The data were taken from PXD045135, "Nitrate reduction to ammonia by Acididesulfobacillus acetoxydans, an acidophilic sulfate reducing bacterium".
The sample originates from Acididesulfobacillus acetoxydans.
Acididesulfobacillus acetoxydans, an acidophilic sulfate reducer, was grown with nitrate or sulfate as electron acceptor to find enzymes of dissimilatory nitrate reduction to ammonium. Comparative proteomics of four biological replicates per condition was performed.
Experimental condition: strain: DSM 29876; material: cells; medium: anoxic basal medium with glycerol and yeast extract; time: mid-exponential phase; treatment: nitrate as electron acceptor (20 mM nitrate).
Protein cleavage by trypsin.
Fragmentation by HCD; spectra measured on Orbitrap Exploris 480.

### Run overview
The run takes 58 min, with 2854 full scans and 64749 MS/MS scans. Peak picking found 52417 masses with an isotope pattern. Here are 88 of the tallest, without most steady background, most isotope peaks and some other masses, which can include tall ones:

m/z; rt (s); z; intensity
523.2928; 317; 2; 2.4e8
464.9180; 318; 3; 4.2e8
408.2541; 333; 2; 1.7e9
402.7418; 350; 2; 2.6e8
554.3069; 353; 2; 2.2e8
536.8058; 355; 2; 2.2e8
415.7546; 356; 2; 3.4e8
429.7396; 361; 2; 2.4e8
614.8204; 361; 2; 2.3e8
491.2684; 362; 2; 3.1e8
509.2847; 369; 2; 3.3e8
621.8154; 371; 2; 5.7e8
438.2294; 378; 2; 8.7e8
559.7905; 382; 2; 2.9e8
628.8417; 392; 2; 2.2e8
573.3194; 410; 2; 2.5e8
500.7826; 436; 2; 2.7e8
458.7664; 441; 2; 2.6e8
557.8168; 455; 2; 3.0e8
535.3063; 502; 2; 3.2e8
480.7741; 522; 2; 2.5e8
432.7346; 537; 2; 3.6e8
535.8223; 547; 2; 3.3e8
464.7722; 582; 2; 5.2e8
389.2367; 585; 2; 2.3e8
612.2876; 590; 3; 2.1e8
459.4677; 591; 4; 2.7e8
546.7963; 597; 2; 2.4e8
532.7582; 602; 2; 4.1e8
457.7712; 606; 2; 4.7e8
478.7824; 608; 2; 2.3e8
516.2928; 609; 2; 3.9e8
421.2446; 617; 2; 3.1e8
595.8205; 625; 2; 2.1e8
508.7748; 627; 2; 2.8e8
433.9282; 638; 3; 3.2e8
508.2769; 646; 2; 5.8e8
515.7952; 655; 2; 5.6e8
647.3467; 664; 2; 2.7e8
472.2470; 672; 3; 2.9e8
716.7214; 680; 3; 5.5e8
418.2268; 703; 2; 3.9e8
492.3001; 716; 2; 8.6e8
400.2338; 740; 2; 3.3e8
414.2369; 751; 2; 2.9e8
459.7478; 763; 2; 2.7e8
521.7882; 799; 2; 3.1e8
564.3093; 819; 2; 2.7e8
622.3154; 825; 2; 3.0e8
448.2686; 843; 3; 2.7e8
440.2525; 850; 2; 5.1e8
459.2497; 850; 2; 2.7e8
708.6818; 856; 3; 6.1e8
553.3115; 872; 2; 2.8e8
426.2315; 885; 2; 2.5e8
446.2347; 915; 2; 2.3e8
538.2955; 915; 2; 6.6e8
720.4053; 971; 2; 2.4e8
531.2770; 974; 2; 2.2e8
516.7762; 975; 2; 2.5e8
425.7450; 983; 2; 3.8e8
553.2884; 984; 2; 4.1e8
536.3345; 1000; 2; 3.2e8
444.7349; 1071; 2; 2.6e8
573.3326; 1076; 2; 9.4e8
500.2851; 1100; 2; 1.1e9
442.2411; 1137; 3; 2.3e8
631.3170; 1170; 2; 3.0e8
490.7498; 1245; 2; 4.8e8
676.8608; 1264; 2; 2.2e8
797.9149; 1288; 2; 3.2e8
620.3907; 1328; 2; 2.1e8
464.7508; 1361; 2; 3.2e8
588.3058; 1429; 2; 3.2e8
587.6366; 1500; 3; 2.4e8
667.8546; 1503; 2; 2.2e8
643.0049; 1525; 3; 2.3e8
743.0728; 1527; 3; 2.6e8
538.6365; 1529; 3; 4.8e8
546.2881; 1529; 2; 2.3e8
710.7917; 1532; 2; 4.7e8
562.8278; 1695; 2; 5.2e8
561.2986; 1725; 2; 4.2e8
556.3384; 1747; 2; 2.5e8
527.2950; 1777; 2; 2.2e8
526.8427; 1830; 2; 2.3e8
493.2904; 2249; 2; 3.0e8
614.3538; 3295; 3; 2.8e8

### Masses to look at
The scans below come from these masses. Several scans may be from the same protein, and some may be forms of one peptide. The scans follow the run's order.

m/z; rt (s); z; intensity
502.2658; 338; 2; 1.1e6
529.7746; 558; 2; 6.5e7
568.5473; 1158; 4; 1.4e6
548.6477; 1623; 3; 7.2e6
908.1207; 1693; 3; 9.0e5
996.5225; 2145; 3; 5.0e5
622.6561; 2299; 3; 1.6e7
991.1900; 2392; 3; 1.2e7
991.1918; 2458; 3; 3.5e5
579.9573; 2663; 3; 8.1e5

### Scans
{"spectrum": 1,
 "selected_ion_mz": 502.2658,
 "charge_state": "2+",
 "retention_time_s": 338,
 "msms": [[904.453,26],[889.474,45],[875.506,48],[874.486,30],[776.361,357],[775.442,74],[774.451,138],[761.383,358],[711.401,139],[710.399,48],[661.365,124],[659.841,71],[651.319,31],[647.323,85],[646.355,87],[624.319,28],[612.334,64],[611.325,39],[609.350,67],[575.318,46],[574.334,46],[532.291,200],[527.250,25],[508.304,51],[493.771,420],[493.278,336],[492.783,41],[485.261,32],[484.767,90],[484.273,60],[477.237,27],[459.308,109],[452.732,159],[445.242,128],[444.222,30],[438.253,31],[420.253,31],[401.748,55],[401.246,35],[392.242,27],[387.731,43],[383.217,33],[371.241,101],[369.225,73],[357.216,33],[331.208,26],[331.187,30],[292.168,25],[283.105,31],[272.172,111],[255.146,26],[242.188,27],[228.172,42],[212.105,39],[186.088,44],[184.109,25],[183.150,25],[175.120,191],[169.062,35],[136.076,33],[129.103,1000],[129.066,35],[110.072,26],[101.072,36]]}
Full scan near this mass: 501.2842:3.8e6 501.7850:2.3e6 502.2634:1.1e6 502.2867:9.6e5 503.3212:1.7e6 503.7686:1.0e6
Peptide call: VKEDYPPR
Confidence: near certain
Next best: nothing close
Protein: Dimethyl sulfoxide reductase DmsA (DEACI_1722, A0A8S0WHC7)
Annotation: 136.076 imm. Y | 175.120 y1 | 228.172 b2 | 255.146 y2-17 | 272.172 y2 | 357.216 b3 | 369.225 y3 | 444.222 y7-17(2+) | 452.732 y7(2+) | 532.291 y4 | 647.323 y5 | 776.361 y6 | 904.453 y7

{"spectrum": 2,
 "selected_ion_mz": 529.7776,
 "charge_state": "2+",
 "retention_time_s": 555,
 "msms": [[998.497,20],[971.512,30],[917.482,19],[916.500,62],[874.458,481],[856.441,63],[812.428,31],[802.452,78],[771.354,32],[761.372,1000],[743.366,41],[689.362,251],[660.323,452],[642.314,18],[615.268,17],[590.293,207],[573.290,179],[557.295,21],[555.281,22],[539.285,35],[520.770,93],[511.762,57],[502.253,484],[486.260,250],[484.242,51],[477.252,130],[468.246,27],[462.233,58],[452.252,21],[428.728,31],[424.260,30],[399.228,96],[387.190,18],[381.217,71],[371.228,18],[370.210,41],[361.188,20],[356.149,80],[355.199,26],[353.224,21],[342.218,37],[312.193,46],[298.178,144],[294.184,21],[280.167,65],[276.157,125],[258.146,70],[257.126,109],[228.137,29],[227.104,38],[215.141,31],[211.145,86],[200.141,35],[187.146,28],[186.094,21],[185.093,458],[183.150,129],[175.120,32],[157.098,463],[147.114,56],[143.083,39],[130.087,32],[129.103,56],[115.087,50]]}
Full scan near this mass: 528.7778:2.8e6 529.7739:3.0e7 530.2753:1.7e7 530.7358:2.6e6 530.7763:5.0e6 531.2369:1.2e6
Peptide call: SPLTSAPEEK
Confidence: near certain
Next best: nothing close
Protein: Dimethyl sulfoxide reductase DmsA (DEACI_1722, A0A8S0WHC7)
Annotation: 129.103 y1-18 | 130.087 y1-17 | 147.114 y1 | 157.098 a2 | 183.150 int(PL-28) | 185.093 b2 | 187.146 int(LT-28) | 211.145 int(PL) | 215.141 int(LT) | 227.104 int(PE) | 258.146 y2-18 | 276.157 y2 | 280.167 b3-18 | 294.184 int(PLT-18) | 298.178 b3 | 312.193 int(PLT) | 356.149 int(PEE) | 371.228 a4 | 381.217 b4-18 | 387.190 y3-18 | 399.228 b4 | 428.728 y8-18(2+) | 468.246 b5-18 | 477.252 y9-18(2+) | 484.242 y4-18 | 486.260 b5 | 502.253 y4 | 520.770 p-18(2+) | 539.285 b6-18 | 555.281 y5-18 | 557.295 b6 | 573.290 y5 | 642.314 y6-18 | 660.323 y6 | 743.366 y7-18 | 761.372 y7 | 856.441 y8-18 | 874.458 y8 | 971.512 y9

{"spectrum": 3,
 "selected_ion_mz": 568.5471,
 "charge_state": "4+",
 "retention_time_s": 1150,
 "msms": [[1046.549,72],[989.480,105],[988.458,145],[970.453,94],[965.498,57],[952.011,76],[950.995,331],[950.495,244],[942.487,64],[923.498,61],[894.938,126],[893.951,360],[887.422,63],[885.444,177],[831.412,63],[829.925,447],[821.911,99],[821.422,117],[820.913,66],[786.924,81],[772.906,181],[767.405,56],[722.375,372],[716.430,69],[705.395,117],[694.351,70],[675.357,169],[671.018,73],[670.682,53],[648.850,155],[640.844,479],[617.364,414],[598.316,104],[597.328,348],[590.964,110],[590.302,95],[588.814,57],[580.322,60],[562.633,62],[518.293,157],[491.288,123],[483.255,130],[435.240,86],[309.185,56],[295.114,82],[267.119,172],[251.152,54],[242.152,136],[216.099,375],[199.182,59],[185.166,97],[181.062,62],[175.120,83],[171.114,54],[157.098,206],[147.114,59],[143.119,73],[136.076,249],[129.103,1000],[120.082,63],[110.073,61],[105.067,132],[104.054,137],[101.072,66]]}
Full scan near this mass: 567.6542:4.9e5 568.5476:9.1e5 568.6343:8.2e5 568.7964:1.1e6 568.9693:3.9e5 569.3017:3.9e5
Peptide call: GVSQLQNTYSPDRVKYPYR
Confidence: near certain
Next best: nothing close
Protein: Dimethyl sulfoxide reductase DmsA (DEACI_1722, A0A8S0WHC7)
Annotation: 101.072 imm. Q | 129.103 a2 | 136.076 imm. Y | 157.098 b2 | 175.120 y1 | 216.099 int(SQ) | 242.152 int(QL) | 435.240 y3 | 491.288 y7(2+) | 588.814 y9-17(2+) | 597.328 y9(2+) | 640.844 y10(2+) | 722.375 y11(2+) | 772.906 y12(2+) | 820.913 y13-18(2+) | 829.925 y13(2+) | 885.444 y14-17(2+) | 893.951 y14(2+) | 950.495 y15(2+) | 950.995 y15(2+) 13C

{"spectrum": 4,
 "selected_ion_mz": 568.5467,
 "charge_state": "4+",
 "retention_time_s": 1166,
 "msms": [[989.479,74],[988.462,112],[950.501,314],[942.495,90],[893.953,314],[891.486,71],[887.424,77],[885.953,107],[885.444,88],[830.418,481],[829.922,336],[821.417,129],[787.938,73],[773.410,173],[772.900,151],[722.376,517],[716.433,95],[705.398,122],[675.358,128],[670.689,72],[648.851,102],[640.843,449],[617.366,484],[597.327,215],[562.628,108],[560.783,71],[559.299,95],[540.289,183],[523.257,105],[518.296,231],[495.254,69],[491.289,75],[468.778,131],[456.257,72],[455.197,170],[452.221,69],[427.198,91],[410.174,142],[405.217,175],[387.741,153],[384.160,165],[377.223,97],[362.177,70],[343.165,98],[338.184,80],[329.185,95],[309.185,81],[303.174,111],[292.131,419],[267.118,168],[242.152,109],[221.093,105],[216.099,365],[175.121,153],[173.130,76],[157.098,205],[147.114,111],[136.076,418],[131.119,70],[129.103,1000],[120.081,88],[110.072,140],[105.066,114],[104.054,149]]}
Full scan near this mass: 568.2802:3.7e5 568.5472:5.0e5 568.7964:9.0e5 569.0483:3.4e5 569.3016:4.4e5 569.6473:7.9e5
Same precursor as scan 3 and at about the same time. Recurring here: scan 3's y7(2+), y9(2+), y10(2+), y11(2+), y12(2+), y13(2+), y14(2+) and y15(2+).
Peptide call: GVSQLQNTYSPDRVKYPYR
Confidence: near certain
Next best: nothing close
Protein: Dimethyl sulfoxide reductase DmsA (DEACI_1722, A0A8S0WHC7)
Annotation: 129.103 a2 | 136.076 imm. Y | 157.098 b2 | 175.121 y1 | 216.099 int(SQ) | 242.152 int(QL) | 329.185 int(SQL) | 338.184 y2 | 491.289 y7(2+) | 540.289 y8-17(2+) | 597.327 y9(2+) | 640.843 y10(2+) | 722.376 y11(2+) | 772.900 y12(2+) | 821.417 y13-17(2+) | 829.922 y13(2+) | 830.418 y13(2+) 13C | 885.444 y14-17(2+) | 885.953 y14-17(2+) 13C | 893.953 y14(2+) | 950.501 y15(2+)

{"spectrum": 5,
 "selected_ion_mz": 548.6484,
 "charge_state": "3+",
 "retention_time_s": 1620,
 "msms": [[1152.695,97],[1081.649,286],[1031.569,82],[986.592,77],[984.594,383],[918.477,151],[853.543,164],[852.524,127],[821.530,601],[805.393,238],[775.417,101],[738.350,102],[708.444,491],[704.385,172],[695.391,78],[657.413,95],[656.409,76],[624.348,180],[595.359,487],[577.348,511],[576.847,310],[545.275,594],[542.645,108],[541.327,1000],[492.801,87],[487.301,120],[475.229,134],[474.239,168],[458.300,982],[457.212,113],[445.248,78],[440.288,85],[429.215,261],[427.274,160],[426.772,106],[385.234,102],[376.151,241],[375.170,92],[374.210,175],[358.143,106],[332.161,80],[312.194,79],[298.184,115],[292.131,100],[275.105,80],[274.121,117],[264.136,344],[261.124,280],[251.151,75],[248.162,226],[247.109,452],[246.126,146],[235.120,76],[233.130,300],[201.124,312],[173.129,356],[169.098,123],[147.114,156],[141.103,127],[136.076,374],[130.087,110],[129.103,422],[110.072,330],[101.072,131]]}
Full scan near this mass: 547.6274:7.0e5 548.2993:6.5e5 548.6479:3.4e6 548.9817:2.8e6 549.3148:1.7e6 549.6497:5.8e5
Peptide call: QYTVAPYLIHPLTK
Confidence: near certain
Next best: nothing close
Protein: Dimethyl sulfoxide reductase DmsA (DEACI_1722, A0A8S0WHC7)
Annotation: 101.072 a1 | 110.072 imm. H | 129.103 y1-18 | 130.087 y1-17 | 136.076 imm. Y | 141.103 int(AP-28) | 147.114 y1 | 169.098 int(AP) | 173.129 int(TV-28) | 201.124 int(TV) | 233.130 int(PY-28) | 235.120 int(HP) | 248.162 y2 | 251.151 int(IH) | 261.124 int(PY) | 264.136 a2 | 274.121 b2-18 | 275.105 b2-17 | 292.131 b2 | 298.184 y5(2+) | 312.194 int(PLT) | 332.161 int(APY) | 374.210 int(PYL) | 375.170 b3-18 | 376.151 b3-17 | 440.288 y4-18 | 445.248 int(APYL) | 458.300 y4 | 474.239 b4-18 | 492.801 y8(2+) | 541.327 y9(2+) | 542.645 p-18(3+) | 545.275 b5-18 | 576.847 y10(2+) | 577.348 y5-18 | 595.359 y5 | 708.444 y6 | 805.393 b7-18 | 821.530 y7 | 918.477 b8-18 | 984.594 y8 | 1031.569 b9-18 | 1081.649 y9 | 1152.695 y10

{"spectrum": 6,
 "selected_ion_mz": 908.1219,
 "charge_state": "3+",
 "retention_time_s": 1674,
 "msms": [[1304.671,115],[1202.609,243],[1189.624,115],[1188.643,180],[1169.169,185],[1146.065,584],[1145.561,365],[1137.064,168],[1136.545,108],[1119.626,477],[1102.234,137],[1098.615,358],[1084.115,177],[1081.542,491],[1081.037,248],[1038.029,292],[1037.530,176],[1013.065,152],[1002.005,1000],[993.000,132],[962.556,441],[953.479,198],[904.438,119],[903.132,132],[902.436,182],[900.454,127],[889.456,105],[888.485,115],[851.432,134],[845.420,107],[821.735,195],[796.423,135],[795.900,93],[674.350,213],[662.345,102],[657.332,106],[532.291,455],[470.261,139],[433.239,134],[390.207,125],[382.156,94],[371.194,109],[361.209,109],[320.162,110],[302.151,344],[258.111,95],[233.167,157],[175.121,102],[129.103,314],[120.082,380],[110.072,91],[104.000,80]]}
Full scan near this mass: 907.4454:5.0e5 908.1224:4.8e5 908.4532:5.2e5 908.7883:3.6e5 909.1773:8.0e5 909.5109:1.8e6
Peptide call: ATFIESAPWESSIDGKVKEDYPPR
Confidence: very likely
Next best: nothing close
Protein: Dimethyl sulfoxide reductase DmsA (DEACI_1722, A0A8S0WHC7)
Annotation: 120.082 imm. F | 175.121 y1 | 302.151 b3-18 | 320.162 b3 | 390.207 int(FIE) | 433.239 b4 | 532.291 y4 | 795.900 y14(2+) | 851.432 y15-18(2+) | 902.436 p-17(3+) | 953.479 y16(2+) | 993.000 y17-18(2+) | 1002.005 y17(2+) | 1037.530 y18(2+) | 1038.029 y18(2+) 13C | 1081.037 y19(2+) | 1081.542 y19(2+) 13C | 1136.545 y20-18(2+) | 1137.064 y20-17(2+) | 1145.561 y20(2+) | 1146.065 y20(2+) 13C | 1188.643 y10

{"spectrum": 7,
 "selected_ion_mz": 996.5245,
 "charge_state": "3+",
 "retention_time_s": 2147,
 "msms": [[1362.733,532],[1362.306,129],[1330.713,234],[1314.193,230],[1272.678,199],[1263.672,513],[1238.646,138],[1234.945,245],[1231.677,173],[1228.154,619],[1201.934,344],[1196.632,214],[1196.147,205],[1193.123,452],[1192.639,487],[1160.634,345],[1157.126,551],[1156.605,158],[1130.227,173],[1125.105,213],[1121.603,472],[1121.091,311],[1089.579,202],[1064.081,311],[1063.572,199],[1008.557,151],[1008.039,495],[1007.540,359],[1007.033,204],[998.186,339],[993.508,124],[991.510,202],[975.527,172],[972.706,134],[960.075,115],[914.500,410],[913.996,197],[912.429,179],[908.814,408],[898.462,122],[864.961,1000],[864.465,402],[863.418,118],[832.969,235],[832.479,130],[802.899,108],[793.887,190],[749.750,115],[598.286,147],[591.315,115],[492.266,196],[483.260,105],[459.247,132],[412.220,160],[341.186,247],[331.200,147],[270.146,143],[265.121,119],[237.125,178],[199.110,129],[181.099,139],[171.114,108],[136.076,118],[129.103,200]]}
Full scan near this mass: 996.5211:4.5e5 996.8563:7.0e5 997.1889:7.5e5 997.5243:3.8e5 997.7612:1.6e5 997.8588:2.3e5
Peptide call: YTPTAAAADLWVPIRPGTDTALVDGM(+15.99)IR
Confidence: very likely
Next best: nothing close
Protein: Dimethyl sulfoxide reductase DmsA (DEACI_1722, A0A8S0WHC7)
Annotation: 136.076 imm. Y | 237.125 a2 | 265.121 b2 | 492.266 y4 | 864.465 y16(2+) | 913.996 y17(2+) | 914.500 y17(2+) 13C | 991.510 y9 | 1007.033 y18(2+) | 1007.540 y18(2+) 13C | 1008.039 y18(2+) 13C2 | 1063.572 y19(2+) | 1064.081 y19(2+) 13C | 1121.091 y20(2+) | 1121.603 y20(2+) 13C | 1156.605 y21(2+)

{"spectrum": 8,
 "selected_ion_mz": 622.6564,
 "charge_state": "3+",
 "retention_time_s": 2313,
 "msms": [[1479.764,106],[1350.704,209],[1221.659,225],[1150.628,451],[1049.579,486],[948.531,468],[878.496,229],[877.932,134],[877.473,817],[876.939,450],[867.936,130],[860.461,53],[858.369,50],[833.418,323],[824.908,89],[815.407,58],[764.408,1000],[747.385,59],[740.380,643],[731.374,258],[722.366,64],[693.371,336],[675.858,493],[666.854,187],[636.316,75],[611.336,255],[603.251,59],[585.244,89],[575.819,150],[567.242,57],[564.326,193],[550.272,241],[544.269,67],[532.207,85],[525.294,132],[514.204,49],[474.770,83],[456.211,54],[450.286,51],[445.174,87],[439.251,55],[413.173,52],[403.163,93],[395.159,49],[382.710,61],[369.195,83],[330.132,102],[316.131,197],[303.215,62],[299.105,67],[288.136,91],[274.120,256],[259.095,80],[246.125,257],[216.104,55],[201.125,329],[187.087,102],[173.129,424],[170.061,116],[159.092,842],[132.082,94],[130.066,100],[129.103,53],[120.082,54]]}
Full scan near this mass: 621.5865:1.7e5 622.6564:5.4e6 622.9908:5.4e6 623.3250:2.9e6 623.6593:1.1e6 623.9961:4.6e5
Peptide call: ISWEEATTAIAENFRK
Confidence: near certain
Next best: nothing close
Protein: Dimethyl sulfoxide reductase DmsA (DEACI_1722, A0A8S0WHC7)
Annotation: 120.082 imm. F | 129.103 y1-18 | 159.092 imm. W | 173.129 a2 | 201.125 b2 | 246.125 int(SW-28) | 259.095 int(EE) | 274.120 int(SW) | 288.136 int(WE-28) | 303.215 y2 | 316.131 int(WE) | 330.132 int(EEA) | 369.195 b3-18 | 382.710 y6(2+) | 403.163 int(SWE) | 439.251 y7(2+) | 445.174 int(WEE) | 450.286 y3 | 474.770 y8(2+) | 525.294 y9(2+) | 532.207 int(SWEE) | 564.326 y4 | 575.819 y10(2+) | 611.336 y11(2+) | 666.854 y12-18(2+) | 675.858 y12(2+) | 693.371 y5 | 731.374 y13-18(2+) | 740.380 y13(2+) | 747.385 y6-17 | 764.408 y6 | 824.908 y14-17(2+) | 833.418 y14(2+) | 860.461 y7-17 | 867.936 y15-18(2+) | 876.939 y15(2+) | 948.531 y8 | 1049.579 y9 | 1150.628 y10 | 1221.659 y11 | 1350.704 y12 | 1479.764 y13

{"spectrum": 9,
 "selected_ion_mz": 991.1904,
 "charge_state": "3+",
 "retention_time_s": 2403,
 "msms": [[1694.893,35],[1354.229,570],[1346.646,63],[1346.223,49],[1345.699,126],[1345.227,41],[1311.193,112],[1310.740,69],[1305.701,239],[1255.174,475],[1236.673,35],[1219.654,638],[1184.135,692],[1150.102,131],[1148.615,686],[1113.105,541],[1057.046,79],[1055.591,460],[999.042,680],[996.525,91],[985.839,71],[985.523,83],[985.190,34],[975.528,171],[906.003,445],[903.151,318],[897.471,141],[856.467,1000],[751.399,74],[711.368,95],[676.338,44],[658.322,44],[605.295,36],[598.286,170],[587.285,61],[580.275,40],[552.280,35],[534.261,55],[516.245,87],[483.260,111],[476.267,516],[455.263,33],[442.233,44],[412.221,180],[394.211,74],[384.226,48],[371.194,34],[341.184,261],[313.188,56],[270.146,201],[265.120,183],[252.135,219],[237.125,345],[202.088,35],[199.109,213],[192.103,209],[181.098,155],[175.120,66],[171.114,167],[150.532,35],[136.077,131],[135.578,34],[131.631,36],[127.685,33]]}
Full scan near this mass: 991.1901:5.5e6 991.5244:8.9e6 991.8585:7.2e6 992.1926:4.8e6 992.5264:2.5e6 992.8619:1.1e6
Against scan 7, the neutral mass is about 16.00 Da lighter. Recurring here: that scan's b2. Shifted by that mass, divided by the ion's charge: scan 7's y4 to 476.267, y9 to 975.528, y16(2+) to 856.467, y17(2+) to 906.003, y18(2+) to 999.042.
Peptide call: YTPTAAAADLWVPIRPGTDTALVDGMIR
Confidence: near certain
Next best: nothing close
Protein: Dimethyl sulfoxide reductase DmsA (DEACI_1722, A0A8S0WHC7)
Annotation: 136.077 imm. Y | 171.114 int(TP-28) | 175.120 y1 | 181.098 int(TP-18) | 199.109 int(TP) | 237.125 a2 | 252.135 int(PTA-18) | 265.120 b2 | 270.146 int(PTA) | 341.184 int(PTAA) | 371.194 int(TPTA) | 412.221 int(PTAAA) | 476.267 y4 | 483.260 int(PTAAAA) | 516.245 b5-18 | 534.261 b5 | 587.285 b6-18 | 605.295 b6 | 658.322 b7-18 | 676.338 b7 | 751.399 y14(2+) | 856.467 y16(2+) | 903.151 y26(3+) | 906.003 y17(2+) | 975.528 y9 | 985.190 p-18(3+) | 985.523 p-17(3+) | 999.042 y18(2+) | 1055.591 y19(2+) | 1113.105 y20(2+) | 1148.615 y21(2+) | 1184.135 y22(2+) | 1219.654 y23(2+) | 1255.174 y24(2+) | 1305.701 y25(2+) | 1345.227 y26-18(2+) | 1345.699 y13 | 1354.229 y26(2+) | 1694.893 y16-17

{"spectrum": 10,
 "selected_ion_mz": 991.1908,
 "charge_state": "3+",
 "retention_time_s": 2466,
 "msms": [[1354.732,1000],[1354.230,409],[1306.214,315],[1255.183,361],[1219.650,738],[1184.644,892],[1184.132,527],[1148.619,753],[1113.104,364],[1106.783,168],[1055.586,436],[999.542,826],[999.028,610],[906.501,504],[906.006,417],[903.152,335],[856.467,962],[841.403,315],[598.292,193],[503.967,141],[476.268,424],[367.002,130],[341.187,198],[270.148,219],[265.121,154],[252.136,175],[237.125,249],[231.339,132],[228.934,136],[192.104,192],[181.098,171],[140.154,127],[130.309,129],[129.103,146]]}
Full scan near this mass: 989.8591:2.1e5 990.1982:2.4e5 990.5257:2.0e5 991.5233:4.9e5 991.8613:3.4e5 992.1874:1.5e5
The same precursor as scan 9. Shared peaks include scan 9's y19(2+), y20(2+), y21(2+), y22(2+), y23(2+), y24(2+), y26(2+) and y26(3+).
Peptide call: YTPTAAAADLWVPIRPGTDTALVDGMIR
Confidence: very likely
Next best: nothing close
Protein: Dimethyl sulfoxide reductase DmsA (DEACI_1722, A0A8S0WHC7)
Annotation: 237.125 a2 | 252.136 int(PTA-18) | 265.121 b2 | 270.148 int(PTA) | 341.187 int(PTAA) | 476.268 y4 | 856.467 y16(2+) | 903.152 y26(3+) | 906.006 y17(2+) | 906.501 y17(2+) 13C | 999.028 b19(2+) | 1055.586 y19(2+) | 1113.104 y20(2+) | 1148.619 y21(2+) | 1184.132 y22(2+) | 1219.650 y23(2+) | 1255.183 y24(2+) | 1354.230 y26(2+) | 1354.732 y26(2+) 13C

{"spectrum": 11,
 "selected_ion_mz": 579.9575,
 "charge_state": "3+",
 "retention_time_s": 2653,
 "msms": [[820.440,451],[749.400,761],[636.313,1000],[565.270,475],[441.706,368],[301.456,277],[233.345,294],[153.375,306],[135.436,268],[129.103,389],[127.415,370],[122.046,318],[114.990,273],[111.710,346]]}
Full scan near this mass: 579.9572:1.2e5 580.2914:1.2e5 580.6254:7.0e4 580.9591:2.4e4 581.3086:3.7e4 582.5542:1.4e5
Compared with scan 8, this peptide measures about 128.10 Da lighter. Shifted by that mass: scan 8's y5 to 565.270 (y4 here), y6 to 636.313 (y5 here), y8 to 820.440 (y7 here).
Peptide call: ISWEEATTAIAENFR
Confidence: very likely
Next best: nothing close
Protein: Dimethyl sulfoxide reductase DmsA (DEACI_1722, A0A8S0WHC7)
Annotation: 565.270 y4 | 636.313 y5 | 749.400 y6 | 820.440 y7

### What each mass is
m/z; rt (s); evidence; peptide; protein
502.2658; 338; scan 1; VKEDYPPR; Dimethyl sulfoxide reductase DmsA (A0A8S0WHC7)
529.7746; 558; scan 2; SPLTSAPEEK; Dimethyl sulfoxide reductase DmsA (A0A8S0WHC7)
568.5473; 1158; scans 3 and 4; GVSQLQNTYSPDRVKYPYR; Dimethyl sulfoxide reductase DmsA (A0A8S0WHC7)
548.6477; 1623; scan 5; QYTVAPYLIHPLTK; Dimethyl sulfoxide reductase DmsA (A0A8S0WHC7)
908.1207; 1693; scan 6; ATFIESAPWESSIDGKVKEDYPPR; Dimethyl sulfoxide reductase DmsA (A0A8S0WHC7)
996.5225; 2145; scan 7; YTPTAAAADLWVPIRPGTDTALVDGM(+15.99)IR; Dimethyl sulfoxide reductase DmsA (A0A8S0WHC7)
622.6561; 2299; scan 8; ISWEEATTAIAENFRK; Dimethyl sulfoxide reductase DmsA (A0A8S0WHC7)
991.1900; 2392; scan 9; YTPTAAAADLWVPIRPGTDTALVDGMIR; Dimethyl sulfoxide reductase DmsA (A0A8S0WHC7)
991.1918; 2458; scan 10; YTPTAAAADLWVPIRPGTDTALVDGMIR; Dimethyl sulfoxide reductase DmsA (A0A8S0WHC7)
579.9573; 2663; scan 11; ISWEEATTAIAENFR; Dimethyl sulfoxide reductase DmsA (A0A8S0WHC7)

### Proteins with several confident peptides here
- Scans 1, 2, 3, 4, 5, 6, 7, 8, 9, 10 and 11: 8 peptides of Dimethyl sulfoxide reductase DmsA (DEACI_1722, A0A8S0WHC7). These scans cover residues 39-48, 73-96, 101-119, 132-147, 270-297 and 312-325 of its 826 residues.